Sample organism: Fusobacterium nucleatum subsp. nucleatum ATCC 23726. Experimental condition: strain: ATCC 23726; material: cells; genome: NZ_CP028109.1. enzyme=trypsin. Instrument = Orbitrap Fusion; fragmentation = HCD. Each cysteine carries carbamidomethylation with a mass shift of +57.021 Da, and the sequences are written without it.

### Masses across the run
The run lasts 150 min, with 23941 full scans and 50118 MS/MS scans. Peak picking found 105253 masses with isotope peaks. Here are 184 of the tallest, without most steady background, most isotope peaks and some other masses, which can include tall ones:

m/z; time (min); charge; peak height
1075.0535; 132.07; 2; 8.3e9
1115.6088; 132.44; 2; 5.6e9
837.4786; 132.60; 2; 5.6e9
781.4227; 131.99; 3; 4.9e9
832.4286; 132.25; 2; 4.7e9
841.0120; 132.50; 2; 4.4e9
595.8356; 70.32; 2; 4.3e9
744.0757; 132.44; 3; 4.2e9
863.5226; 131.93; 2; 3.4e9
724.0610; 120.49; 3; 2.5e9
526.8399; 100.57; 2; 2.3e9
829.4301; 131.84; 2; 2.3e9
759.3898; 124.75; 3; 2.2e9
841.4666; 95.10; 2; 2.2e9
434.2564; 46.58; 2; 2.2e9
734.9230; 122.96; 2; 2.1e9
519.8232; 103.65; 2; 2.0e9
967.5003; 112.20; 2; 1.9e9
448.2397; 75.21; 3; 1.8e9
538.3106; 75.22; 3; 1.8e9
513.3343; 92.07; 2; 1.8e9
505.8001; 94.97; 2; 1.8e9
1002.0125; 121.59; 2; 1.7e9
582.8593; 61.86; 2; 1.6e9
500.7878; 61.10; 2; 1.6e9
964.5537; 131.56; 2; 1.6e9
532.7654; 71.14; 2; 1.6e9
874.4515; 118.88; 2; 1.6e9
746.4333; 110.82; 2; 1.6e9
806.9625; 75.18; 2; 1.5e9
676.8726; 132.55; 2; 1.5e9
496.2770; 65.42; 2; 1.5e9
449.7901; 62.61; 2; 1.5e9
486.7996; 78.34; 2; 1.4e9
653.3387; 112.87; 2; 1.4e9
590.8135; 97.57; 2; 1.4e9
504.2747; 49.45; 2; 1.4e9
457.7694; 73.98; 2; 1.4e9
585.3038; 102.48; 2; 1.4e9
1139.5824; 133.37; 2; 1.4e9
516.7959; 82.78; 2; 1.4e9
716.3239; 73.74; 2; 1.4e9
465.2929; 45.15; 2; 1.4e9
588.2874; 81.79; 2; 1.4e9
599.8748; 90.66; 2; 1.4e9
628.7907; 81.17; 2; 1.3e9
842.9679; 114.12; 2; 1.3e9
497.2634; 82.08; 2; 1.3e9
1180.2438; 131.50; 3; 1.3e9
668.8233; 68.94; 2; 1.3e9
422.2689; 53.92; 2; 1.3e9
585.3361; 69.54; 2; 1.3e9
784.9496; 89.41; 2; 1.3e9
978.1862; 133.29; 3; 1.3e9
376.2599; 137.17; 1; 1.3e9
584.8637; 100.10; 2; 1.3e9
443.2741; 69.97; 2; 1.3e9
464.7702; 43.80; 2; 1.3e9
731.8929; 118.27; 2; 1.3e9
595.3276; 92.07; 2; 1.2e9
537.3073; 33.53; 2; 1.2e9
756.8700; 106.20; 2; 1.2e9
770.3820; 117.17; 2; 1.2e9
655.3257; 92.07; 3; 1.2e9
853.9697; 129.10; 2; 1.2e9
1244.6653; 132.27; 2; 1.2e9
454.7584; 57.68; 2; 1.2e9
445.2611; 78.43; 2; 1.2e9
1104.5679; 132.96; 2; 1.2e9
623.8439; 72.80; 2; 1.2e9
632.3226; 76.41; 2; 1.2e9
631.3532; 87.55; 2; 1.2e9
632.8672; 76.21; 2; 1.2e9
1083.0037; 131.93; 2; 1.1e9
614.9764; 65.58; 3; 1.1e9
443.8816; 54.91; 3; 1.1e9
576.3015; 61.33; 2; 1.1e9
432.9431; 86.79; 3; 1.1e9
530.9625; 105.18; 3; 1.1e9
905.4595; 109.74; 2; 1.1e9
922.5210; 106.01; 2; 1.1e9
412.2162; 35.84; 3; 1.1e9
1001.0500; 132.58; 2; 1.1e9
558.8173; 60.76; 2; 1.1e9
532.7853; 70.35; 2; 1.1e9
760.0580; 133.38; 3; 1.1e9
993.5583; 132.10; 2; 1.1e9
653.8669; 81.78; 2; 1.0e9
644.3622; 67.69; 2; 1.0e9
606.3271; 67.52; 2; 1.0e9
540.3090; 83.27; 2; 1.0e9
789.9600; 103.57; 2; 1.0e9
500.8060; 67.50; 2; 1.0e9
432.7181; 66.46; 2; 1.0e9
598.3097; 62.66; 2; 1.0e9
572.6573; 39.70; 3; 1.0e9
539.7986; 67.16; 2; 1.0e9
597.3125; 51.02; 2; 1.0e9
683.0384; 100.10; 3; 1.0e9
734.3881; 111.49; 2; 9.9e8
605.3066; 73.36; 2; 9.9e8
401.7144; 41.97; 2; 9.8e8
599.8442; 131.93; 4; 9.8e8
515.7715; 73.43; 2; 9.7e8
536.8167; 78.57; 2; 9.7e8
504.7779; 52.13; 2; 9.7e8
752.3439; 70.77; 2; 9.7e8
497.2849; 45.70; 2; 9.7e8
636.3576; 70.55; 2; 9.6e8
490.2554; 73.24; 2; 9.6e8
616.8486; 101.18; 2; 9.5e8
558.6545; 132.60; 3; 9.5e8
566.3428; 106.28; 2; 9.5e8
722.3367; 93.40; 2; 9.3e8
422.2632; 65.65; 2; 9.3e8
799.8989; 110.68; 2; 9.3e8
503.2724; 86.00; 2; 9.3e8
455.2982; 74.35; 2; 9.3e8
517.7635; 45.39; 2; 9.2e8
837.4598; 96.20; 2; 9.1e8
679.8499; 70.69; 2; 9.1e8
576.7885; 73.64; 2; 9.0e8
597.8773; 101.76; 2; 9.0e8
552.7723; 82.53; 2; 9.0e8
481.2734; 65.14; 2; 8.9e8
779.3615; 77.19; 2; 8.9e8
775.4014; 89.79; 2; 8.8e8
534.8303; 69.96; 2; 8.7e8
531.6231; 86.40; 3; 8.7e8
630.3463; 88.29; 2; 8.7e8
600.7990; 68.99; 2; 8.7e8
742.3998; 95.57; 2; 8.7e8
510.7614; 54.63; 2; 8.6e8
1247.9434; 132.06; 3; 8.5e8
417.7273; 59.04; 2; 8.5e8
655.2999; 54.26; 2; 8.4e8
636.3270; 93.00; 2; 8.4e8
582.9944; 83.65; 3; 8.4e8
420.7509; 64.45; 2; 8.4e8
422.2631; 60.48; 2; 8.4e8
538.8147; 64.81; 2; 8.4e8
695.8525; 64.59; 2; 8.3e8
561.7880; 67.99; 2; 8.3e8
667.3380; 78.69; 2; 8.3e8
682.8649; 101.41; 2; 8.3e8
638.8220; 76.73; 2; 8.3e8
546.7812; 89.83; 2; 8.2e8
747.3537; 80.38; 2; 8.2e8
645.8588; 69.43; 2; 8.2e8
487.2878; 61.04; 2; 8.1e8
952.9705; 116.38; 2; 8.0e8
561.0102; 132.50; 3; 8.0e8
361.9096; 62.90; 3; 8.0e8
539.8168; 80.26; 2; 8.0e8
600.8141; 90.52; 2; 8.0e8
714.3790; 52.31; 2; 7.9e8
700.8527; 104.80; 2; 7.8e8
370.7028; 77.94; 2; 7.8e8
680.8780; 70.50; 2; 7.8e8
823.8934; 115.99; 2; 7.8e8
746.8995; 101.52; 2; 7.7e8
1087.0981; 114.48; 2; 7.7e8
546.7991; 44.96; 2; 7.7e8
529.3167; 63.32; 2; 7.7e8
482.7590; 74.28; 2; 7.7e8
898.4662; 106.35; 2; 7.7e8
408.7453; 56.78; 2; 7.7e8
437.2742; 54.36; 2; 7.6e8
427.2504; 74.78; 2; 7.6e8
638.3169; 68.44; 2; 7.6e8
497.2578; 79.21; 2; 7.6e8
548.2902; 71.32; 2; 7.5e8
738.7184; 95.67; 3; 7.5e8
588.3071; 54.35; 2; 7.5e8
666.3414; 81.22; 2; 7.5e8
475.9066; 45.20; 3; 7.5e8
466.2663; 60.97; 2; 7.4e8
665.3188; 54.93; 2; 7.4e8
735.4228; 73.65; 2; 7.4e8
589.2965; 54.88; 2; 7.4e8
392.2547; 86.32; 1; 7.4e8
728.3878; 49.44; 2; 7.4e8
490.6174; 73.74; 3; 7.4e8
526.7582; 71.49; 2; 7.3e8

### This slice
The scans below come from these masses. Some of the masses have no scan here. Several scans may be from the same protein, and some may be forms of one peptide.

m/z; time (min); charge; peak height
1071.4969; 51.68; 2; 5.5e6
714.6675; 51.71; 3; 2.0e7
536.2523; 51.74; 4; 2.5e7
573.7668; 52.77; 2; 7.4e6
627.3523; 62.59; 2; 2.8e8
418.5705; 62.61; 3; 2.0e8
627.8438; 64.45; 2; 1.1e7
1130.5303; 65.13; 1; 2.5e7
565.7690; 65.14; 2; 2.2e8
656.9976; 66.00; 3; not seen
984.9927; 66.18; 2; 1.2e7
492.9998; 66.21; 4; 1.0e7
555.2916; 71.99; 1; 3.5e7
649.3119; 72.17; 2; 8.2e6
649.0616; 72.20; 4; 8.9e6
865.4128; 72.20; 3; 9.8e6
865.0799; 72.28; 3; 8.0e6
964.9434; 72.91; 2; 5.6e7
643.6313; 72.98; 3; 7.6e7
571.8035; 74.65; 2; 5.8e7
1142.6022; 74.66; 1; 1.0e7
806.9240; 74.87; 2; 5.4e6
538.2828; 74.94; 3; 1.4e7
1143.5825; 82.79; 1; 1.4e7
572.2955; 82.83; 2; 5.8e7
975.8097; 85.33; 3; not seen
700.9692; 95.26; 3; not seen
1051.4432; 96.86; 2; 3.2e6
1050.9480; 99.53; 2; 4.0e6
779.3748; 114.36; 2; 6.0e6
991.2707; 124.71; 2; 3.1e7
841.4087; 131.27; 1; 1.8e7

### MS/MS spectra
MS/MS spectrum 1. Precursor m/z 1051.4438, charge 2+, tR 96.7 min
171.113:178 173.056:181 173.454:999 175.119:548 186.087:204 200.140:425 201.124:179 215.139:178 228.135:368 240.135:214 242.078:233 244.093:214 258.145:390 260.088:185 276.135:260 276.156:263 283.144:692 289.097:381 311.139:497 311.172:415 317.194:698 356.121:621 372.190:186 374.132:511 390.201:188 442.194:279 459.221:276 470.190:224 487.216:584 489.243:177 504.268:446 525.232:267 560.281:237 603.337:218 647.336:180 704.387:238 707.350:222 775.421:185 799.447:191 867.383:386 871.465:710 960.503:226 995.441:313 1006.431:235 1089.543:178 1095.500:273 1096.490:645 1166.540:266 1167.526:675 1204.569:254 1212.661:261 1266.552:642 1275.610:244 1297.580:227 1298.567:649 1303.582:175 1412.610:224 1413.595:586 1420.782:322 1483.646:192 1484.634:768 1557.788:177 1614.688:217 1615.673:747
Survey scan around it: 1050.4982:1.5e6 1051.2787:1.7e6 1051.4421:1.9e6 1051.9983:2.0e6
Candidate sequences:
* DGSNIMADMATQCFAGN[Deamidated]AAR | 0.98
From: Urocanate hydratase (hutU, D5RDU2)
Assigned peaks: {"175.119": "y(1)", "317.194": "y(3)", "489.243": "y(5)", "560.281": "y(6)", "707.350": "y(7)", "867.383": "y(8)", "995.441": "y(9)", "1096.490": "y(10)", "1167.526": "y(11)", "1298.567": "y(12)", "1413.595": "y(13)", "1484.634": "y(14)", "1615.673": "y(15)", "173.056": "b(2)", "260.088": "b(3)", "374.132": "b(4)", "487.216": "b(5)", "242.078": "b(3)-H2O", "356.121": "b(4)-H2O", "470.190": "b(5)-NH3", "459.221": "a(5)", "200.140": "internal NI-CO", "228.135": "internal NI", "244.093": "internal AGN[Deamidated]", "276.135": "internal FAG", "289.097": "internal QC", "372.190": "internal GSNI"}

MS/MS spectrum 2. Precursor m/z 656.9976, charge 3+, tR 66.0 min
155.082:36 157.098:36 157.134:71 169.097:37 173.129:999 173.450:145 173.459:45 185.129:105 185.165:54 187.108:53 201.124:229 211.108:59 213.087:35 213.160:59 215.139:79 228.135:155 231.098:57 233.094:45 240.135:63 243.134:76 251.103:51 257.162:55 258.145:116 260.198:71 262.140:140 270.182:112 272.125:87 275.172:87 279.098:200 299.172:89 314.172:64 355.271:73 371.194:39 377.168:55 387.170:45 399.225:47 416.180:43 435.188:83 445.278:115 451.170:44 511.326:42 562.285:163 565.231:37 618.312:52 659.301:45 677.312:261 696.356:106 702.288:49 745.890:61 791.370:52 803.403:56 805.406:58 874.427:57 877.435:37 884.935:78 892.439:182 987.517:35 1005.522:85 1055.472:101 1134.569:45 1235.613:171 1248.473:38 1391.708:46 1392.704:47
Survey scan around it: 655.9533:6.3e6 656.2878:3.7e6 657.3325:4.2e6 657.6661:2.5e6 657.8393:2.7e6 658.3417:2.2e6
Candidate sequences:
* SIYDVGVTEISKN[Deamidated]GKDDK | 0.99
From: Urocanate hydratase (hutU, D5RDU2)
Assigned peaks: {"262.140": "y(2)", "377.168": "y(3)", "562.285": "y(5)", "677.312": "y(6)", "805.406": "y(7)", "892.439": "y(8)", "1005.522": "y(9)", "1134.569": "y(10)", "1235.613": "y(11)", "618.312": "y(11)^2+", "1391.708": "y(13)", "696.356": "y(13)^2+", "745.890": "y(14)^2+", "803.403": "y(15)^2+", "884.935": "y(16)^2+", "201.124": "b(2)", "659.301": "y(6)-H2O", "874.427": "y(8)-H2O", "987.517": "y(9)-H2O", "173.129": "a(2)", "157.098": "internal VG", "213.087": "internal TE-H2O", "215.139": "internal EI-CO", "231.098": "internal TE", "240.135": "internal GVT-H2O", "243.134": "internal EI", "251.103": "internal YD-CO", "258.145": "internal GVT", "272.125": "internal DVG", "279.098": "internal YD", "371.194": "internal DVGV", "416.180": "internal N[Deamidated]GKD", "435.188": "internal YDVG", "1392.704": "y(13) iso1"}

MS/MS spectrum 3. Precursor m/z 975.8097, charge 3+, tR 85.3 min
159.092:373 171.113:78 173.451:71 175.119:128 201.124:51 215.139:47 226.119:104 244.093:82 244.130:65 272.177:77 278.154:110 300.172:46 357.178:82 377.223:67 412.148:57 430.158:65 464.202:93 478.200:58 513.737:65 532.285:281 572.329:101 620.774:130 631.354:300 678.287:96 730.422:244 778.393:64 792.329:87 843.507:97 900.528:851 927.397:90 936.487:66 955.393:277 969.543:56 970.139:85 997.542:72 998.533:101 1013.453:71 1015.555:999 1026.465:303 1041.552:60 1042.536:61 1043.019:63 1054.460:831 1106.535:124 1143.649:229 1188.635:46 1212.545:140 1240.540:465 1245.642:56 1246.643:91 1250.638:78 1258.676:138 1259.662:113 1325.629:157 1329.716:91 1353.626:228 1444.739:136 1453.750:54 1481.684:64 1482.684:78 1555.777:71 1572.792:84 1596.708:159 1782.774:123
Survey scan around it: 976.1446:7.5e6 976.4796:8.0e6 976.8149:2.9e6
Candidate sequences:
* YQDRDNYVWIQDADKN[Deamidated]GLVVGTQAR | 0.99
From: Urocanate hydratase (hutU, D5RDU2)
Assigned peaks: {"175.119": "y(1)", "532.285": "y(5)", "631.354": "y(6)", "730.422": "y(7)", "843.507": "y(8)", "900.528": "y(9)", "1015.555": "y(10)", "1143.649": "y(11)", "572.329": "y(11)^2+", "1258.676": "y(12)", "1329.716": "y(13)", "1444.739": "y(14)", "1572.792": "y(15)", "936.487": "y(17)^2+", "678.287": "b(5)", "792.329": "b(6)", "955.393": "b(7)", "478.200": "b(7)^2+", "1054.460": "b(8)", "1240.540": "b(9)", "620.774": "b(9)^2+", "1353.626": "b(10)", "1481.684": "b(11)", "1596.708": "b(12)", "1782.774": "b(14)", "1013.453": "b(16)^2+", "997.542": "y(10)-H2O", "998.533": "y(10)-NH3", "1555.777": "y(15)-NH3", "778.393": "y(15)-NH3^2+", "927.397": "a(7)", "1026.465": "a(8)", "1212.545": "a(9)", "1325.629": "a(10)", "970.139": "precursor-NH3^3+", "171.113": "internal GL", "244.093": "internal QD", "244.130": "internal DK", "272.177": "internal WI-CO", "300.172": "internal WI", "357.178": "internal IQD", "430.158": "internal QDAD", "159.092": "immonium W", "1482.684": "b(11) iso1"}

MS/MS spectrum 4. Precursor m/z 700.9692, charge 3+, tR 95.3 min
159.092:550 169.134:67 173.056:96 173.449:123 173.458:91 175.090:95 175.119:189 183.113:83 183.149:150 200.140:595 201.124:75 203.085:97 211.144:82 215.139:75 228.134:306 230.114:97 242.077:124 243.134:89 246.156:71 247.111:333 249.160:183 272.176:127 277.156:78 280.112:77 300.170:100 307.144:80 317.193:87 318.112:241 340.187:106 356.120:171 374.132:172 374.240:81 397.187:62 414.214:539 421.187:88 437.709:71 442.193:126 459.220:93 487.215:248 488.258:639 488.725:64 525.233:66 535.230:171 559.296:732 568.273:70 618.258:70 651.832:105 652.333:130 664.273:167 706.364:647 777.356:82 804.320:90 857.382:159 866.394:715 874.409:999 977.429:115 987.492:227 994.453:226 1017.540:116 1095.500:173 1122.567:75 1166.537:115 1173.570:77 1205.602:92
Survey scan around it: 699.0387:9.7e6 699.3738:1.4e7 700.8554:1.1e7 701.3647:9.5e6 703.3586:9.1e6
Against scan 1, the neutral mass is about 0.99 Da lighter. The peaks in common include scan 1's b(2), b(4), b(5), y(1) and y(3). Moved by the same mass: that scan's y(5) to 488.258, y(6) to 559.296, y(7) to 706.364, y(8) to 866.394, y(9) to 994.453.
Candidate sequences:
* DGSNIMADMATQCFAGNAAR | 0.99
From: Urocanate hydratase (hutU, D5RDU2)
Assigned peaks: {"175.119": "y(1)", "246.156": "y(2)", "317.193": "y(3)", "488.258": "y(5)", "559.296": "y(6)", "706.364": "y(7)", "866.394": "y(8)", "994.453": "y(9)", "1095.500": "y(10)", "1166.537": "y(11)", "173.056": "b(2)", "374.132": "b(4)", "487.215": "b(5)", "618.258": "b(6)", "804.320": "b(8)", "300.170": "y(3)-NH3", "414.214": "y(4)-NH3", "977.429": "y(9)-NH3", "242.077": "b(3)-H2O", "356.120": "b(4)-H2O", "459.220": "a(5)", "175.090": "internal MA-CO", "200.140": "internal NI-CO", "203.085": "internal MA", "228.134": "internal NI", "230.114": "internal TQ", "318.112": "internal MAD"}

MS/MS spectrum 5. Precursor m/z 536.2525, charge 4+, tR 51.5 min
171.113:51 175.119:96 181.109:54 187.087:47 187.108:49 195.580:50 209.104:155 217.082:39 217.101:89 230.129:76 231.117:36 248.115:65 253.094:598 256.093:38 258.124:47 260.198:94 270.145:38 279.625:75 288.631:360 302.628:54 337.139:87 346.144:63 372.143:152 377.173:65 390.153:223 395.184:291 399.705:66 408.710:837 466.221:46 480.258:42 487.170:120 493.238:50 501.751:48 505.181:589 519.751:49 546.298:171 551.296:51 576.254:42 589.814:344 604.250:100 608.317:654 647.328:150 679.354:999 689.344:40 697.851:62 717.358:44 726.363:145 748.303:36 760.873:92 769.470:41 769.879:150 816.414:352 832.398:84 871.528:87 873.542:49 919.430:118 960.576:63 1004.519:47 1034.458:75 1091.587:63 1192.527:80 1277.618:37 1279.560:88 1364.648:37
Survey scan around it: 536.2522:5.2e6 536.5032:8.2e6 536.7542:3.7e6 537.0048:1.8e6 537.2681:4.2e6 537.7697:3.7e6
Candidate sequences:
* DHHDVSGTDSPFRETSNIK | 0.99
From: Urocanate hydratase (hutU, D5RDU2)
Assigned peaks: {"260.198": "y(2)", "1091.587": "y(9)", "546.298": "y(9)^2+", "589.814": "y(10)^2+", "647.328": "y(11)^2+", "697.851": "y(12)^2+", "726.363": "y(13)^2+", "769.879": "y(14)^2+", "253.094": "b(2)", "390.153": "b(3)", "195.580": "b(3)^2+", "505.181": "b(4)", "604.250": "b(5)", "302.628": "b(5)^2+", "346.144": "b(6)^2+", "748.303": "b(7)", "689.344": "y(12)-NH3^2+", "717.358": "y(13)-H2O^2+", "760.873": "y(14)-H2O^2+", "372.143": "b(3)-H2O", "487.170": "b(4)-H2O", "337.139": "b(6)-H2O^2+", "576.254": "a(5)"}

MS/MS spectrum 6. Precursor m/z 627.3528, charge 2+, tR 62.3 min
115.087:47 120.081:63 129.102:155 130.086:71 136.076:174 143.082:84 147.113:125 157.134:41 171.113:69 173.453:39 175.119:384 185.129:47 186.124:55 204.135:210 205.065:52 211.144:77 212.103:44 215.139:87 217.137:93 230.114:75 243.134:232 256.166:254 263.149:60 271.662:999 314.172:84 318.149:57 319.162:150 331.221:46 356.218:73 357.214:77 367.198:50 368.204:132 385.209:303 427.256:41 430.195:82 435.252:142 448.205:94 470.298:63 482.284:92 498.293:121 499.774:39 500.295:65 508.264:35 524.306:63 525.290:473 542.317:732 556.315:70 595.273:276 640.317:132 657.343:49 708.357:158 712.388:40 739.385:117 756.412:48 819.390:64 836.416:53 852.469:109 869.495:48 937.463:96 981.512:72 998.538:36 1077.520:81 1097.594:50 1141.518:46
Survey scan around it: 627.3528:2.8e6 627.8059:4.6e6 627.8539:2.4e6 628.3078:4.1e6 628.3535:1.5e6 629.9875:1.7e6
Candidate sequences:
* AALELVDPNRR | 0.99
From: Urocanate hydratase (hutU, D5RDU2)
Assigned peaks: {"175.119": "y(1)", "331.221": "y(2)", "542.317": "y(4)", "657.343": "y(5)", "756.412": "y(6)", "869.495": "y(7)", "435.252": "y(7)^2+", "998.538": "y(8)", "499.774": "y(8)^2+", "556.315": "y(9)^2+", "143.082": "b(2)", "256.166": "b(3)", "385.209": "b(4)", "498.293": "b(5)", "712.388": "b(7)", "427.256": "y(3)-H2O", "524.306": "y(4)-H2O", "525.290": "y(4)-NH3", "640.317": "y(5)-NH3", "739.385": "y(6)-NH3", "852.469": "y(7)-NH3", "981.512": "y(8)-NH3", "367.198": "b(4)-H2O", "115.087": "a(2)", "357.214": "a(4)", "470.298": "a(5)", "157.134": "internal AL-CO", "185.129": "internal AL", "212.103": "internal PN", "215.139": "internal LE-CO", "243.134": "internal LE", "314.172": "internal ALE", "356.218": "internal LEL", "368.204": "internal PNR"}

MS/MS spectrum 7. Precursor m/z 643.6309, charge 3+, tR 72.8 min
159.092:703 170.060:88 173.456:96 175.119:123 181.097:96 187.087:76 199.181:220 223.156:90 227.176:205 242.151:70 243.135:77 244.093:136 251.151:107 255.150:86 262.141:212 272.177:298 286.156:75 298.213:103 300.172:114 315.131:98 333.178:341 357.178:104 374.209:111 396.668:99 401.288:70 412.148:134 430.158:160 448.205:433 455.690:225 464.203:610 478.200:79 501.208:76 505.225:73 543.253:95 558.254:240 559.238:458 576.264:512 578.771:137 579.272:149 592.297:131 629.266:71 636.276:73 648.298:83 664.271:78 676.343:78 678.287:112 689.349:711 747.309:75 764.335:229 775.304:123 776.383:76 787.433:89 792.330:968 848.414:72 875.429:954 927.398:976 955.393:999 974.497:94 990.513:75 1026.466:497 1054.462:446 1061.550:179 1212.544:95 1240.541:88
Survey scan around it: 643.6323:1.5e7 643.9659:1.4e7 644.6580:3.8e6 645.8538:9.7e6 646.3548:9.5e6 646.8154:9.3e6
Compared with scan 3, this peptide measures about 996.54 Da lighter. Recurring here: that scan's b(5), b(6), b(7), b(7)^2+, b(8) and b(9). Moved by the same mass: scan 3's y(12) to 262.141 (y(2) here), y(13) to 333.178 (y(3) here), y(14) to 448.205 (y(4) here), y(15) to 576.264 (y(5) here).
Candidate sequences:
* YQDRDNYVWIQDADK | 0.99
From: Urocanate hydratase (hutU, D5RDU2)
Assigned peaks: {"262.141": "y(2)", "333.178": "y(3)", "448.205": "y(4)", "576.264": "y(5)", "689.349": "y(6)", "875.429": "y(7)", "974.497": "y(8)", "678.287": "b(5)", "792.330": "b(6)", "396.668": "b(6)^2+", "955.393": "b(7)", "478.200": "b(7)^2+", "1054.462": "b(8)", "1240.541": "b(9)", "558.254": "y(5)-H2O", "559.238": "y(5)-NH3", "775.304": "b(6)-NH3", "764.335": "a(6)", "927.398": "a(7)", "1026.466": "a(8)", "1212.544": "a(9)", "242.151": "internal IQ", "244.093": "internal QD", "272.177": "internal WI-CO", "286.156": "internal VW", "300.172": "internal WI", "315.131": "internal QDA", "357.178": "internal IQD", "430.158": "internal QDAD", "501.208": "internal DRDN", "159.092": "immonium W"}

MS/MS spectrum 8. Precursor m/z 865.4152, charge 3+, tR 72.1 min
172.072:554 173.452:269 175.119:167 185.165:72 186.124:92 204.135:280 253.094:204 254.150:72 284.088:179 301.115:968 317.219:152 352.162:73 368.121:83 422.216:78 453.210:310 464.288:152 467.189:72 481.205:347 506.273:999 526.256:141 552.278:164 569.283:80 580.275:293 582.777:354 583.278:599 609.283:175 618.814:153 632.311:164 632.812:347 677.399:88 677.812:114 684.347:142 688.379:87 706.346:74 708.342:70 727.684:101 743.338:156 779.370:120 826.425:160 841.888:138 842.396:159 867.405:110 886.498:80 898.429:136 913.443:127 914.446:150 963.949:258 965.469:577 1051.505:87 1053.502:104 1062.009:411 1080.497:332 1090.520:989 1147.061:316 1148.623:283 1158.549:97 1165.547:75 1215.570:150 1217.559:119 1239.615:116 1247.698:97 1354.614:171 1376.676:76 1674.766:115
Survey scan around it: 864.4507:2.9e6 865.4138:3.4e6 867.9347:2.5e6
Candidate sequences:
* NGEIGPVMLGRDHHDVSGTDSPFR at M+1 | 0.99
From: Urocanate hydratase (hutU, D5RDU2)
Assigned peaks: {"175.119": "y(1)", "506.273": "y(4)", "779.370": "y(7)", "965.469": "y(9)", "1080.497": "y(10)", "1217.559": "y(11)", "609.283": "y(11)^2+", "1354.614": "y(12)", "677.812": "y(12)^2+", "841.888": "y(15)^2+", "898.429": "y(16)^2+", "963.949": "y(17)^2+", "1062.009": "y(19)^2+", "1090.520": "y(20)^2+", "1147.061": "y(21)^2+", "172.072": "b(2)", "301.115": "b(3)", "1239.615": "b(12)", "1376.676": "b(13)", "1053.502": "y(19)-NH3^2+", "284.088": "b(3)-NH3", "453.210": "b(5)-H2O", "253.094": "internal DH", "254.150": "internal GPV", "352.162": "internal HDV", "842.396": "y(15)^2+ iso1"}

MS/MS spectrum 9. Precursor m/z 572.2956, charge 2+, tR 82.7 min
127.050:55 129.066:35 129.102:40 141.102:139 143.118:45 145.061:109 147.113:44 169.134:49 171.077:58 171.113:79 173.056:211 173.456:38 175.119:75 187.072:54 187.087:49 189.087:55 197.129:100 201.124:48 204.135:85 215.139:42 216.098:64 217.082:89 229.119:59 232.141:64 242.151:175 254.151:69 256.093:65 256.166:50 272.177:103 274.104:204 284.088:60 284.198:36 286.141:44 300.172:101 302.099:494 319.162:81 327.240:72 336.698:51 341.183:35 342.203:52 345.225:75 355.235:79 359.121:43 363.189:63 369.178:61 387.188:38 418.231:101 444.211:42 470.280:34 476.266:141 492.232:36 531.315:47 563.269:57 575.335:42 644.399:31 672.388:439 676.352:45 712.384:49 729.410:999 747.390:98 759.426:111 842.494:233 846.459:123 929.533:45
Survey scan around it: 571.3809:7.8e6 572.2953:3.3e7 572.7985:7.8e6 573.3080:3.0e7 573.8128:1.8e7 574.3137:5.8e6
Candidate sequences:
* N[Deamidated]GEIGPVMLGR | 0.98
From: Urocanate hydratase (hutU, D5RDU2)
Assigned peaks: {"175.119": "y(1)", "232.141": "y(2)", "345.225": "y(3)", "476.266": "y(4)", "575.335": "y(5)", "672.388": "y(6)", "336.698": "y(6)^2+", "729.410": "y(7)", "842.494": "y(8)", "173.056": "b(2)", "302.099": "b(3)", "712.384": "y(7)-NH3", "284.088": "b(3)-H2O", "145.061": "a(2)", "274.104": "a(3)", "143.118": "internal IG-CO", "169.134": "internal PV-CO", "171.113": "internal IG", "187.072": "internal GE", "197.129": "internal PV", "254.151": "internal GPV"}

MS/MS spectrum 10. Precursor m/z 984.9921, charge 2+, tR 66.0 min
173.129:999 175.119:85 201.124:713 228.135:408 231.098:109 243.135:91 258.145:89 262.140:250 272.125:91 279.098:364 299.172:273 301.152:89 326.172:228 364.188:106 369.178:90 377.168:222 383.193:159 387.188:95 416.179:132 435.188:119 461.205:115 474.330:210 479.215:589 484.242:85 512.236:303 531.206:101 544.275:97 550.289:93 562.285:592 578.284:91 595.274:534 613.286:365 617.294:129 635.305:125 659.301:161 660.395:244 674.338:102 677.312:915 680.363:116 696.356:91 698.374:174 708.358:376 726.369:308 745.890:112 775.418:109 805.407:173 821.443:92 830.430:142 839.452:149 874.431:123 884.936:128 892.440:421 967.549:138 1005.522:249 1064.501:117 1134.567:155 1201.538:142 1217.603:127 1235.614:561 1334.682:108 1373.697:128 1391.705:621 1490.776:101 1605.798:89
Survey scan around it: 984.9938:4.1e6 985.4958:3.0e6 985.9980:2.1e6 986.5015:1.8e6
The same neutral mass as scan 2, at another charge and at about the same time. Shared peaks include that scan's y(8), y(9), y(10), y(11), y(13), y(13)^2+, y(14)^2+ and y(16)^2+.
Candidate sequences:
* SIYDVGVTEISKN[Deamidated]GKDDK | 0.99
From: Urocanate hydratase (hutU, D5RDU2)
Assigned peaks: {"262.140": "y(2)", "377.168": "y(3)", "562.285": "y(5)", "677.312": "y(6)", "805.407": "y(7)", "892.440": "y(8)", "1005.522": "y(9)", "1134.567": "y(10)", "1235.614": "y(11)", "1334.682": "y(12)", "1391.705": "y(13)", "696.356": "y(13)^2+", "1490.776": "y(14)", "745.890": "y(14)^2+", "1605.798": "y(15)", "884.936": "y(16)^2+", "201.124": "b(2)", "364.188": "b(3)", "479.215": "b(4)", "578.284": "b(5)", "635.305": "b(6)", "544.275": "y(5)-H2O", "659.301": "y(6)-H2O", "874.431": "y(8)-H2O", "1217.603": "y(11)-H2O", "1373.697": "y(13)-H2O", "461.205": "b(4)-H2O", "617.294": "b(6)-H2O", "173.129": "a(2)", "550.289": "a(5)", "231.098": "internal TE", "243.135": "internal EI", "258.145": "internal GVT", "272.125": "internal DVG", "279.098": "internal YD", "301.152": "internal KN[Deamidated]G", "387.188": "internal GVTE", "416.179": "internal N[Deamidated]GKD", "435.188": "internal YDVG"}

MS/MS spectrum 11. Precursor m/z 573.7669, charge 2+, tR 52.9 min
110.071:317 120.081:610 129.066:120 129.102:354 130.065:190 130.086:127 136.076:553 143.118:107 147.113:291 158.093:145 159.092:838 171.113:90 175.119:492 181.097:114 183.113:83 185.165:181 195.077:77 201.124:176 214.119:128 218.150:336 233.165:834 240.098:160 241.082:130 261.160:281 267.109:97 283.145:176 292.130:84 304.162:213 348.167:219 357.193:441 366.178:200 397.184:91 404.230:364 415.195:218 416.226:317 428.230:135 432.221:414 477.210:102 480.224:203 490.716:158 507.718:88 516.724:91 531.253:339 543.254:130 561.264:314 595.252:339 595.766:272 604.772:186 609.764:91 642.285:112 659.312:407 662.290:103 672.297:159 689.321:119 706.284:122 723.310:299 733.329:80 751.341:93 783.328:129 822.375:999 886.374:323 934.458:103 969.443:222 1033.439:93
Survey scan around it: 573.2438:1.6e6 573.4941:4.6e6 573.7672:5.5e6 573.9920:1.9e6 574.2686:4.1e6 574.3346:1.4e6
Candidate sequences:
* IFYQDAM[Oxidation]SR | 0.99
From: Urocanate hydratase (hutU, D5RDU2)
Assigned peaks: {"175.119": "y(1)", "480.224": "y(4)", "595.252": "y(5)", "723.310": "y(6)", "886.374": "y(7)", "1033.439": "y(8)", "261.160": "b(2)", "158.093": "y(1)-NH3", "416.226": "y(4)-CH4SO", "531.253": "y(5)-CH4SO", "659.312": "y(6)-CH4SO", "706.284": "y(6)-NH3", "822.375": "y(7)-CH4SO", "969.443": "y(8)-CH4SO", "233.165": "a(2)", "120.081": "immonium F", "136.076": "immonium Y"}

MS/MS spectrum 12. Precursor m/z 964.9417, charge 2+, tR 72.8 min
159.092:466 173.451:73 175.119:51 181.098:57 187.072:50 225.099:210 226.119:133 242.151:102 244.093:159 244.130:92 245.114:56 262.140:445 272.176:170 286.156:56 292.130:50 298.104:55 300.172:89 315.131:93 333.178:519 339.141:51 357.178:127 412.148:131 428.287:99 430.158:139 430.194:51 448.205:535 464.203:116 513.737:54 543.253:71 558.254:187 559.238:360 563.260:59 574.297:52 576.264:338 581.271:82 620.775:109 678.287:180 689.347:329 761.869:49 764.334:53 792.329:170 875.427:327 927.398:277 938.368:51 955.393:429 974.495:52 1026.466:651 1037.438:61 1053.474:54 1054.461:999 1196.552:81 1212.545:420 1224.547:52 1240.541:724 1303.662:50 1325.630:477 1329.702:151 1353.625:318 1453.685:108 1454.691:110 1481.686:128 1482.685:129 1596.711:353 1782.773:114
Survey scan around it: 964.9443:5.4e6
The same neutral mass as scan 7, at another charge and at about the same time. Recurring here: scan 7's b(9), y(2), y(3), y(4), y(5), y(6), y(7) and y(8).
Candidate sequences:
* YQDRDNYVWIQDADK | 0.99
From: Urocanate hydratase (hutU, D5RDU2)
Assigned peaks: {"262.140": "y(2)", "333.178": "y(3)", "448.205": "y(4)", "576.264": "y(5)", "689.347": "y(6)", "875.427": "y(7)", "974.495": "y(8)", "761.869": "y(12)^2+", "292.130": "b(2)", "563.260": "b(4)", "678.287": "b(5)", "792.329": "b(6)", "955.393": "b(7)", "1054.461": "b(8)", "1240.541": "b(9)", "620.775": "b(9)^2+", "1353.625": "b(10)", "1481.686": "b(11)", "1596.711": "b(12)", "1782.773": "b(14)", "244.130": "y(2)-H2O", "245.114": "y(2)-NH3", "430.194": "y(4)-H2O", "558.254": "y(5)-H2O", "559.238": "y(5)-NH3", "938.368": "b(7)-NH3", "1037.438": "b(8)-NH3", "764.334": "a(6)", "927.398": "a(7)", "1026.466": "a(8)", "1212.545": "a(9)", "1325.630": "a(10)", "1453.685": "a(11)", "187.072": "internal DA", "242.151": "internal IQ", "244.093": "internal QD", "272.176": "internal WI-CO", "286.156": "internal VW", "300.172": "internal WI", "315.131": "internal QDA", "357.178": "internal IQD", "430.158": "internal QDAD", "159.092": "immonium W", "1454.691": "a(11) iso1", "1482.685": "b(11) iso1"}

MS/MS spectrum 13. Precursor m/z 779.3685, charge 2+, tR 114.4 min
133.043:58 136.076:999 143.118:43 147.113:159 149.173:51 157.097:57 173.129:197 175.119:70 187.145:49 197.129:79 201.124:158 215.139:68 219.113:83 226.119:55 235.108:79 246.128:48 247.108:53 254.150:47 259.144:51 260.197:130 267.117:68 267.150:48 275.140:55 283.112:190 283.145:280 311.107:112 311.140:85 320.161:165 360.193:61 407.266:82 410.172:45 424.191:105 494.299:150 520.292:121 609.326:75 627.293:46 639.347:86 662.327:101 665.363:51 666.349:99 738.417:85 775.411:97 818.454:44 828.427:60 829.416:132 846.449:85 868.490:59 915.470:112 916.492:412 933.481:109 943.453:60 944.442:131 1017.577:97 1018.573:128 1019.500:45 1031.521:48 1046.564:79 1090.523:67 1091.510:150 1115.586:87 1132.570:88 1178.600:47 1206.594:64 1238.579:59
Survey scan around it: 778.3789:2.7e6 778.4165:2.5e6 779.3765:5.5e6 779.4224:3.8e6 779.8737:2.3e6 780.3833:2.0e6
Candidate sequences:
* GVYFFDYGN[Deamidated]SFLK | 0.99
From: Urocanate hydratase (hutU, D5RDU2)
Assigned peaks: {"147.113": "y(1)", "260.197": "y(2)", "407.266": "y(3)", "494.299": "y(4)", "609.326": "y(5)", "666.349": "y(6)", "829.416": "y(7)", "944.442": "y(8)", "1091.510": "y(9)", "1238.579": "y(10)", "157.097": "b(2)", "320.161": "b(3)", "410.172": "internal FFD", "136.076": "immonium Y"}

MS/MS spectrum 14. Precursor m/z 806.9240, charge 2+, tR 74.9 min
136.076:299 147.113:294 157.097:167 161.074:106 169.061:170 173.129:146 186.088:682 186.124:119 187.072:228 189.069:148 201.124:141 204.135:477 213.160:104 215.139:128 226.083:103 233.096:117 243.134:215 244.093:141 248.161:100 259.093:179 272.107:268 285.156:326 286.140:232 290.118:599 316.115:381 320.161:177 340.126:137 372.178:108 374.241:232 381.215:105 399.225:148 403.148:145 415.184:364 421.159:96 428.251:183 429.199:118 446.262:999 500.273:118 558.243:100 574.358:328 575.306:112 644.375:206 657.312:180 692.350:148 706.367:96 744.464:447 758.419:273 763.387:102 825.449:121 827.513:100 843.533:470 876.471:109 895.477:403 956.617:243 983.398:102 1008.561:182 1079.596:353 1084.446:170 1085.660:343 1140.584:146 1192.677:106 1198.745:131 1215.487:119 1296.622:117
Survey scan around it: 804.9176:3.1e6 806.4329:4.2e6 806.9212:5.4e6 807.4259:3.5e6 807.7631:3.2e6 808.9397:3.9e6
Candidate sequences:
* GMTMIALHNGGGVGIGK | 0.90
From: Urocanate hydratase (hutU, D5RDU2)
Assigned peaks: {"147.113": "y(1)", "204.135": "y(2)", "374.241": "y(4)", "644.375": "y(8)", "758.419": "y(9)", "895.477": "y(10)", "1008.561": "y(11)", "1079.596": "y(12)", "1192.677": "y(13)", "189.069": "b(2)", "290.118": "b(3)", "421.159": "b(4)", "1296.622": "b(14)", "186.124": "y(2)-H2O", "272.107": "b(3)-H2O", "403.148": "b(4)-H2O", "161.074": "a(2)"}
Apparently also in the isolation window: VGEEIEIVGIKPTTK (2+, m/z 806.96): b(2) 157.097, y(2) 248.161, b(3) 286.140, b(4) 415.184, y(4) 446.262, y(5) 574.358, b(6) 657.312, y(7) 744.464, y(8) 843.533, y(9) 956.617, y(10) 1085.660, y(11) 1198.745

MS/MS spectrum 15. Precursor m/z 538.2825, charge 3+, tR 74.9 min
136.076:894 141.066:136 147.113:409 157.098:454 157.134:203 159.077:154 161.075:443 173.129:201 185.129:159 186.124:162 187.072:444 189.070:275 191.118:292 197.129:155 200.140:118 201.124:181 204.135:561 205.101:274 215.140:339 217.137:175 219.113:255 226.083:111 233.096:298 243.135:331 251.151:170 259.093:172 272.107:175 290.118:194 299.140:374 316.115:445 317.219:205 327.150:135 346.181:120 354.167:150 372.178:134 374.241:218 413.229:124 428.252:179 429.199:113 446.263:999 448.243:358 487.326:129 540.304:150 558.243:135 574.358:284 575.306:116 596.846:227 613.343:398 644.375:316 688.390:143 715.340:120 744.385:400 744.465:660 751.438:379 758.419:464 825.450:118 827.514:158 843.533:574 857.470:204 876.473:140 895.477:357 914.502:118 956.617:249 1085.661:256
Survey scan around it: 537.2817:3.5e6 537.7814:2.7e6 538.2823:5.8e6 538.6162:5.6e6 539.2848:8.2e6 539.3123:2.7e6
The same neutral mass as scan 14, in a different charge state and at about the same time. Shared peaks include scan 14's b(2), b(3), y(1), y(2), y(4), y(8), y(9) and y(10).
Candidate sequences:
* GMTMIALHNGGGVGIGK | 0.99
From: Urocanate hydratase (hutU, D5RDU2)
Assigned peaks: {"147.113": "y(1)", "204.135": "y(2)", "317.219": "y(3)", "374.241": "y(4)", "644.375": "y(8)", "758.419": "y(9)", "895.477": "y(10)", "448.243": "y(10)^2+", "540.304": "y(12)^2+", "596.846": "y(13)^2+", "189.070": "b(2)", "290.118": "b(3)", "186.124": "y(2)-H2O", "272.107": "b(3)-H2O", "161.075": "a(2)", "346.181": "internal TMI"}
Apparently also in the isolation window: VGEEIEIVGIKPTTK (3+, m/z 538.31): b(2) 157.098, y(4) 446.263, y(5) 574.358, y(7) 744.465, y(8) 843.533, y(9) 956.617, y(10) 1085.661

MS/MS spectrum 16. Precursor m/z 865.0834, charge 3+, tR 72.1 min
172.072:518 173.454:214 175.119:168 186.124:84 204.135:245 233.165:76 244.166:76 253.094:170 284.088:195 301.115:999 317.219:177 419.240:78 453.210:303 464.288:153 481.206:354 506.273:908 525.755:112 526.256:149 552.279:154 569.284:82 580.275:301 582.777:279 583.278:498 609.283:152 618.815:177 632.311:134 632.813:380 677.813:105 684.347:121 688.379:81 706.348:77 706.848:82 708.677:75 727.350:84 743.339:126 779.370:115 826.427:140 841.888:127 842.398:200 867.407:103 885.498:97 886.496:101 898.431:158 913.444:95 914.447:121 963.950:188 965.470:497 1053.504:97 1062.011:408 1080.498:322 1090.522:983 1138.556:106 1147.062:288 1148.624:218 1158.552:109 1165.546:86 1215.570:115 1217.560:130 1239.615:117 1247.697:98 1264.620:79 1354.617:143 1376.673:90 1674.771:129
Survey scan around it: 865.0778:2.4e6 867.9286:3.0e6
Candidate sequences:
* NGEIGPVMLGRDHHDVSGTDSPFR | 0.99
From: Urocanate hydratase (hutU, D5RDU2)
Assigned peaks: {"175.119": "y(1)", "419.240": "y(3)", "506.273": "y(4)", "779.370": "y(7)", "965.470": "y(9)", "1080.498": "y(10)", "1217.560": "y(11)", "609.283": "y(11)^2+", "1354.617": "y(12)", "677.813": "y(12)^2+", "841.888": "y(15)^2+", "898.431": "y(16)^2+", "963.950": "y(17)^2+", "1062.011": "y(19)^2+", "1090.522": "y(20)^2+", "1147.062": "y(21)^2+", "172.072": "b(2)", "301.115": "b(3)", "1239.615": "b(12)", "1376.673": "b(13)", "1053.504": "y(19)-NH3^2+", "1138.556": "y(21)-NH3^2+", "284.088": "b(3)-NH3", "453.210": "b(5)-H2O", "253.094": "internal DH"}
Apparently also in the isolation window: IDDHVYVAHNVFIGK (2+, m/z 863.95): y(2) 204.135, y(3) 317.219, y(4) 464.288, b(4) 481.206, b(5) 580.275, b(6) 743.339, y(8) 885.498, b(8) 913.444

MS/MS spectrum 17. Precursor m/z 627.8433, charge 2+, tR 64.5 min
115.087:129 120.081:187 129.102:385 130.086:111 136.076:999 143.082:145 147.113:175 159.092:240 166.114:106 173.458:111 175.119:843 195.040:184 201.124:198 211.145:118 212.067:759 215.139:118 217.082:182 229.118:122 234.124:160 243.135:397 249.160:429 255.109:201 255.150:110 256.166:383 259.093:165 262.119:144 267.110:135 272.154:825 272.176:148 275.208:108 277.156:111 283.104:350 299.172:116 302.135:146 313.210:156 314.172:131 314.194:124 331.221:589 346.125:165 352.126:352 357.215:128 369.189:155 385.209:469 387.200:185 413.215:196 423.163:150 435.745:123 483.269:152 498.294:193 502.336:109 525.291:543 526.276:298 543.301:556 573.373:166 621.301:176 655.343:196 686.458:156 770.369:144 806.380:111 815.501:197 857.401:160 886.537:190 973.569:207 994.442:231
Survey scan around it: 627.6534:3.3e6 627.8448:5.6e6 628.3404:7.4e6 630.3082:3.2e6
Compared with scan 6, the neutral mass is about 0.98 Da heavier. The peaks in common include scan 6's b(2), b(3), b(4), b(5), y(1) and y(2). Moved by the same mass, divided by the ion's charge: that scan's y(4) to 543.301, y(7)^2+ to 435.745.
Candidate sequences:
* AALELVDPN[Deamidated]RR | 0.99
From: Urocanate hydratase (hutU, D5RDU2)
Assigned peaks: {"175.119": "y(1)", "331.221": "y(2)", "543.301": "y(4)", "435.745": "y(7)^2+", "143.082": "b(2)", "256.166": "b(3)", "385.209": "b(4)", "498.294": "b(5)", "313.210": "y(2)-H2O", "314.194": "y(2)-NH3", "525.291": "y(4)-H2O", "526.276": "y(4)-NH3", "115.087": "a(2)", "357.215": "a(4)", "314.172": "internal ALE", "369.189": "internal PN[Deamidated]R"}

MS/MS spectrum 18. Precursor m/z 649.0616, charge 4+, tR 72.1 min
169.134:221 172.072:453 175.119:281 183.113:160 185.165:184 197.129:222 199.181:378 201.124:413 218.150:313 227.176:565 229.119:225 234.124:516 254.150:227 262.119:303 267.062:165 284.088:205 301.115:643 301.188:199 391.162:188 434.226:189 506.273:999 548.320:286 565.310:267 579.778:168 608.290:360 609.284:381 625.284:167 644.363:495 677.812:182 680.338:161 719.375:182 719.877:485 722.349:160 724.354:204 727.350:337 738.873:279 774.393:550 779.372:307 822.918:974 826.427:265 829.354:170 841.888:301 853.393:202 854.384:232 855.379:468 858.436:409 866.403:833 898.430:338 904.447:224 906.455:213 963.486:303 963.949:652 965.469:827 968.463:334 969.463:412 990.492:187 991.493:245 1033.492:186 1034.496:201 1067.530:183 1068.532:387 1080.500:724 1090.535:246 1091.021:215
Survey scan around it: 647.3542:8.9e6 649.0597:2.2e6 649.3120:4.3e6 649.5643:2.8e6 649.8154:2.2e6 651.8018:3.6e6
Same neutral mass as scan 16, in a different charge state and at about the same time. Recurring here: scan 16's y(7), y(9), y(10), y(11)^2+, y(12)^2+, y(15)^2+, y(16)^2+ and y(17)^2+.
Candidate sequences:
* NGEIGPVMLGRDHHDVSGTDSPFR | 0.99
From: Urocanate hydratase (hutU, D5RDU2)
Assigned peaks: {"175.119": "y(1)", "506.273": "y(4)", "722.349": "y(6)", "779.372": "y(7)", "866.403": "y(8)", "965.469": "y(9)", "1080.500": "y(10)", "609.284": "y(11)^2+", "677.812": "y(12)^2+", "841.888": "y(15)^2+", "898.430": "y(16)^2+", "963.949": "y(17)^2+", "727.350": "y(20)^3+", "172.072": "b(2)", "301.115": "b(3)", "284.088": "b(3)-NH3", "254.150": "internal GPV"}

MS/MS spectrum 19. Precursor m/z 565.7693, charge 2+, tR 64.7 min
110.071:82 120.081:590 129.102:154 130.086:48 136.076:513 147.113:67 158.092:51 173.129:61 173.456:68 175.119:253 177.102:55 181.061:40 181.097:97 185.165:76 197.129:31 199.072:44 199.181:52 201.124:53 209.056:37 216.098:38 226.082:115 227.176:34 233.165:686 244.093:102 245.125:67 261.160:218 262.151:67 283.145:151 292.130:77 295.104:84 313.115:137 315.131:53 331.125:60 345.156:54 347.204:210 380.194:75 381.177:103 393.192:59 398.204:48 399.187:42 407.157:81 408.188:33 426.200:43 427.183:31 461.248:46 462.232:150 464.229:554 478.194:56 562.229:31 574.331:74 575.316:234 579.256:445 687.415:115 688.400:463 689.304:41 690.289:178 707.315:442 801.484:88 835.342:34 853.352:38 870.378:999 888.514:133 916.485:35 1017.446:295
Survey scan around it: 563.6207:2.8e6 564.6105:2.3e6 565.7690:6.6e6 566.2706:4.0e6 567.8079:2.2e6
Relative to scan 11, the neutral mass is about 16.00 Da lighter. The peaks in common include that scan's b(2) and y(1). Moved by the same mass: that scan's y(4) to 464.229, y(5) to 579.256, y(6) to 707.315, y(7) to 870.378, y(8) to 1017.446.
Candidate sequences:
* IFYQDAMSR | 0.99
From: Urocanate hydratase (hutU, D5RDU2)
Assigned peaks: {"175.119": "y(1)", "262.151": "y(2)", "393.192": "y(3)", "464.229": "y(4)", "579.256": "y(5)", "707.315": "y(6)", "870.378": "y(7)", "1017.446": "y(8)", "261.160": "b(2)", "158.092": "y(1)-NH3", "245.125": "y(2)-NH3", "562.229": "y(5)-NH3", "689.304": "y(6)-H2O", "690.289": "y(6)-NH3", "345.156": "y(6)-H2O^2+", "853.352": "y(7)-NH3", "427.183": "y(7)-NH3^2+", "233.165": "a(2)", "216.098": "internal QD-CO", "244.093": "internal QD", "292.130": "internal YQ", "315.131": "internal QDA", "407.157": "internal YQD", "478.194": "internal YQDA", "120.081": "immonium F", "136.076": "immonium Y"}

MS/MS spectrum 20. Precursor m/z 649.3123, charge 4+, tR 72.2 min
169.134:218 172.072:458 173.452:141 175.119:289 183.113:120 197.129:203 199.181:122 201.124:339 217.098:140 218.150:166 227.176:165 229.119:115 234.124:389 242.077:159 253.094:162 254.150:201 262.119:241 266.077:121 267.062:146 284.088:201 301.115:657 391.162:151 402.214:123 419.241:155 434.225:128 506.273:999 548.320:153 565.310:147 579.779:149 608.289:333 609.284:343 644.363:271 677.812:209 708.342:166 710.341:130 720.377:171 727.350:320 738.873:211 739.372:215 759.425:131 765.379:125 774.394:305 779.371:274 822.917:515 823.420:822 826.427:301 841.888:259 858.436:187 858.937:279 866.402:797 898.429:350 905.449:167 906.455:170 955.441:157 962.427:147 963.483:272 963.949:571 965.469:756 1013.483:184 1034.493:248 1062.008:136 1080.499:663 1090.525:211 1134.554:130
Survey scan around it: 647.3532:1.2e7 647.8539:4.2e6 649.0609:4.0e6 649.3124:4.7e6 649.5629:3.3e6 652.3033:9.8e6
Candidate sequences:
* NGEIGPVMLGRDHHDVSGTDSPFR at M+1 | 0.99
From: Urocanate hydratase (hutU, D5RDU2)
Assigned peaks: {"175.119": "y(1)", "419.241": "y(3)", "506.273": "y(4)", "779.371": "y(7)", "866.402": "y(8)", "965.469": "y(9)", "1080.499": "y(10)", "609.284": "y(11)^2+", "677.812": "y(12)^2+", "841.888": "y(15)^2+", "898.429": "y(16)^2+", "963.949": "y(17)^2+", "1013.483": "y(18)^2+", "1062.008": "y(19)^2+", "708.342": "y(19)^3+", "1090.525": "y(20)^2+", "727.350": "y(20)^3+", "172.072": "b(2)", "301.115": "b(3)", "402.214": "y(3)-NH3", "955.441": "y(17)-NH3^2+", "284.088": "b(3)-NH3", "169.134": "internal PV-CO", "197.129": "internal PV", "253.094": "internal DH", "254.150": "internal GPV"}

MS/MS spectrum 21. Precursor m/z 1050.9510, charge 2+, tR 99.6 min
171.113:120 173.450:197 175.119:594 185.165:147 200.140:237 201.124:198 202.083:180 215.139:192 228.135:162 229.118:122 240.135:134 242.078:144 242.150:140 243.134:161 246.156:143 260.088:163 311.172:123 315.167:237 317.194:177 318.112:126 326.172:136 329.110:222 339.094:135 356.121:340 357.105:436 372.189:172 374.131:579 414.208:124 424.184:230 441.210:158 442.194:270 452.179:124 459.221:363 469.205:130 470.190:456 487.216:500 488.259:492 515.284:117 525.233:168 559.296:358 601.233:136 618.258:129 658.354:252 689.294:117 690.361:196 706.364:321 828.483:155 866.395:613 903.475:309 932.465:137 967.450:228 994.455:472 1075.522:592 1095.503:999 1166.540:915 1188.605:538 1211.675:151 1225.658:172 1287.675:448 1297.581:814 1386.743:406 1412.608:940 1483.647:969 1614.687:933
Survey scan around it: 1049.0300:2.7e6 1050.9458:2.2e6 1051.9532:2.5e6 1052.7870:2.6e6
The same neutral mass as scan 4, at another charge, but 4 min later. Shared peaks include scan 4's y(3), y(5), y(6), y(7), y(8), y(9), y(10) and y(11).
Candidate sequences:
* DGSNIMADMATQCFAGNAAR | 0.99
From: Urocanate hydratase (hutU, D5RDU2)
Assigned peaks: {"175.119": "y(1)", "246.156": "y(2)", "317.194": "y(3)", "488.259": "y(5)", "559.296": "y(6)", "706.364": "y(7)", "866.395": "y(8)", "994.455": "y(9)", "1095.503": "y(10)", "1166.540": "y(11)", "1297.581": "y(12)", "1412.608": "y(13)", "1483.647": "y(14)", "1614.687": "y(15)", "260.088": "b(3)", "374.131": "b(4)", "487.216": "b(5)", "618.258": "b(6)", "689.294": "b(7)", "414.208": "y(4)-NH3", "242.078": "b(3)-H2O", "356.121": "b(4)-H2O", "357.105": "b(4)-NH3", "469.205": "b(5)-H2O", "470.190": "b(5)-NH3", "601.233": "b(6)-NH3", "459.221": "a(5)", "200.140": "internal NI-CO", "202.083": "internal SN", "228.135": "internal NI", "315.167": "internal SNI", "318.112": "internal MAD", "372.189": "internal GSNI"}

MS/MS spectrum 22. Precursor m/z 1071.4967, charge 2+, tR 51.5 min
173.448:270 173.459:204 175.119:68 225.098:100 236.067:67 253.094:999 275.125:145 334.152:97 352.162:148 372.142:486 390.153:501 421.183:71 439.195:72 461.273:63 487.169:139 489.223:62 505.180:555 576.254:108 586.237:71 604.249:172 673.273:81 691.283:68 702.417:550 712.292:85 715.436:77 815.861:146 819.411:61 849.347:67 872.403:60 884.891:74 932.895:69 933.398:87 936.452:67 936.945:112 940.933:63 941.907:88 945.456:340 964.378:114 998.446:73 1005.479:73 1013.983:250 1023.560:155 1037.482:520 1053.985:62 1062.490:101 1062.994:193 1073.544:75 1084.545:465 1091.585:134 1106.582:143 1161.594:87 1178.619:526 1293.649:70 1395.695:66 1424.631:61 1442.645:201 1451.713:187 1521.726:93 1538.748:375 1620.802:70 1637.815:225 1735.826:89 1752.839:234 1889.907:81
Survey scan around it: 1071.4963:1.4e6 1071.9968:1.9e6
The same neutral mass as scan 5, in a different charge state and at about the same time. The peaks in common include scan 5's b(2), b(3), b(4), b(5) and y(9).
Candidate sequences:
* DHHDVSGTDSPFRETSNIK | 0.99
From: Urocanate hydratase (hutU, D5RDU2)
Assigned peaks: {"461.273": "y(4)", "1091.585": "y(9)", "1178.619": "y(10)", "1293.649": "y(11)", "1451.713": "y(13)", "1538.748": "y(14)", "1637.815": "y(15)", "819.411": "y(15)^2+", "1752.839": "y(16)", "1889.907": "y(17)", "945.456": "y(17)^2+", "1013.983": "y(18)^2+", "253.094": "b(2)", "390.153": "b(3)", "505.180": "b(4)", "604.249": "b(5)", "691.283": "b(6)", "849.347": "b(8)", "964.378": "b(9)", "941.907": "b(17)^2+", "998.446": "b(18)^2+", "1161.594": "y(10)-NH3", "1521.726": "y(14)-NH3", "1620.802": "y(15)-NH3", "1735.826": "y(16)-NH3", "936.452": "y(17)-H2O^2+", "936.945": "y(17)-NH3^2+", "1005.479": "y(18)-NH3^2+", "372.142": "b(3)-H2O", "487.169": "b(4)-H2O", "586.237": "b(5)-H2O", "673.273": "b(6)-H2O", "932.895": "b(17)-H2O^2+", "933.398": "b(17)-NH3^2+", "225.098": "a(2)", "576.254": "a(5)", "1062.490": "precursor-H2O^2+", "1062.994": "precursor-NH3^2+", "275.125": "internal HH", "352.162": "internal HDV", "439.195": "internal HDVS", "489.223": "internal HHDV"}

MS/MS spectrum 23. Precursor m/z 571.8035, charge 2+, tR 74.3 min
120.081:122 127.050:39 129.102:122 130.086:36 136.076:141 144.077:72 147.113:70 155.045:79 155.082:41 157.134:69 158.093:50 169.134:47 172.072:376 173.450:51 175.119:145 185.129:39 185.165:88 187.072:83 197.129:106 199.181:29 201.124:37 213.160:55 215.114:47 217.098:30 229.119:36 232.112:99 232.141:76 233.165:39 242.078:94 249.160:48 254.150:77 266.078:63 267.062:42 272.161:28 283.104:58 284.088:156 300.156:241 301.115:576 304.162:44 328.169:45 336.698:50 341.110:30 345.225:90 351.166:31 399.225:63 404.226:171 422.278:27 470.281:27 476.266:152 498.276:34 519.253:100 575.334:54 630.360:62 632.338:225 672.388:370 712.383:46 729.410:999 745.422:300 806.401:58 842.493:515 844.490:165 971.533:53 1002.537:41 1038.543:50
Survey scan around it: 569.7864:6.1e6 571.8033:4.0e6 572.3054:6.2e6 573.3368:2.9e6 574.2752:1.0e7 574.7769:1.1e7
Against scan 9, the neutral mass is about 0.98 Da lighter. The peaks in common include that scan's y(2), y(3), y(4), y(5), y(6), y(6)^2+, y(7) and y(8). Shifted by that mass: scan 9's b(2) to 172.072, b(3) to 301.115.
Candidate sequences:
* NGEIGPVMLGR | 0.99
From: Urocanate hydratase (hutU, D5RDU2)
Assigned peaks: {"175.119": "y(1)", "232.141": "y(2)", "345.225": "y(3)", "476.266": "y(4)", "575.334": "y(5)", "672.388": "y(6)", "336.698": "y(6)^2+", "729.410": "y(7)", "842.493": "y(8)", "971.533": "y(9)", "172.072": "b(2)", "301.115": "b(3)", "158.093": "y(1)-NH3", "215.114": "y(2)-NH3", "712.383": "y(7)-NH3", "155.045": "b(2)-NH3", "283.104": "b(3)-H2O", "284.088": "b(3)-NH3", "144.077": "a(2)", "155.082": "internal GP", "169.134": "internal PV-CO", "187.072": "internal GE", "197.129": "internal PV", "254.150": "internal GPV", "300.156": "internal GEI", "328.169": "internal PVM", "498.276": "internal PVMLG"}

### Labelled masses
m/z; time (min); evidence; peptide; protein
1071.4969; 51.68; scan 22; DHHDVSGTDSPFRETSNIK; hutU
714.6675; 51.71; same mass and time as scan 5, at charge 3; DHHDVSGTDSPFRETSNIK; hutU
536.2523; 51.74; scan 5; DHHDVSGTDSPFRETSNIK; hutU
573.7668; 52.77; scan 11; IFYQDAM[Oxidation]SR; hutU
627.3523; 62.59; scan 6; AALELVDPNRR; hutU
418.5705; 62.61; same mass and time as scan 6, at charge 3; AALELVDPNRR; hutU
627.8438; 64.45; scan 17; AALELVDPN[Deamidated]RR; hutU
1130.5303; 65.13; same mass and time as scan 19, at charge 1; IFYQDAMSR; hutU
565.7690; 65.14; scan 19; IFYQDAMSR; hutU
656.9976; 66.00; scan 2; SIYDVGVTEISKN[Deamidated]GKDDK; hutU
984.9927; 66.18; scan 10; SIYDVGVTEISKN[Deamidated]GKDDK; hutU
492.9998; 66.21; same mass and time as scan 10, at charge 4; SIYDVGVTEISKN[Deamidated]GKDDK; hutU
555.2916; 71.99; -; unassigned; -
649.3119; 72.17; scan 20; NGEIGPVMLGRDHHDVSGTDSPFR at M+1; hutU
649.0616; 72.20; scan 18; NGEIGPVMLGRDHHDVSGTDSPFR; hutU
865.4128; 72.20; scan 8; NGEIGPVMLGRDHHDVSGTDSPFR at M+1; hutU
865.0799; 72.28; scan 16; NGEIGPVMLGRDHHDVSGTDSPFR; hutU
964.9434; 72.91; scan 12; YQDRDNYVWIQDADK; hutU
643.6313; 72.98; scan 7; YQDRDNYVWIQDADK; hutU
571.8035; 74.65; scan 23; NGEIGPVMLGR; hutU
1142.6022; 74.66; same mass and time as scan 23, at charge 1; NGEIGPVMLGR; hutU
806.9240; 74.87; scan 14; GMTMIALHNGGGVGIGK; hutU
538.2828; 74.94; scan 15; GMTMIALHNGGGVGIGK; hutU
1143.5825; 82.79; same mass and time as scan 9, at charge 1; N[Deamidated]GEIGPVMLGR; hutU
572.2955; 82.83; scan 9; N[Deamidated]GEIGPVMLGR; hutU
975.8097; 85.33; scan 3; YQDRDNYVWIQDADKN[Deamidated]GLVVGTQAR; hutU
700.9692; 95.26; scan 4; DGSNIMADMATQCFAGNAAR; hutU
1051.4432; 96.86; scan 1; DGSNIMADMATQCFAGN[Deamidated]AAR; hutU
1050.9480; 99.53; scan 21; DGSNIMADMATQCFAGNAAR; hutU
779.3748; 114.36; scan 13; GVYFFDYGN[Deamidated]SFLK; hutU
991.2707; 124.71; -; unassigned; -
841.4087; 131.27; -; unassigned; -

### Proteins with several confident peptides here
- Scans 1, 2, 3, 4, 5, 6, 7, 8, 9, 10, 11, 12, 13, 14, 15, 16, 17, 18, 19, 20, 21, 22 and 23: 11 peptides of Urocanate hydratase (hutU, D5RDU2). These scans cover residues 400-430, 473-517 and 530-596 of its 673 residues.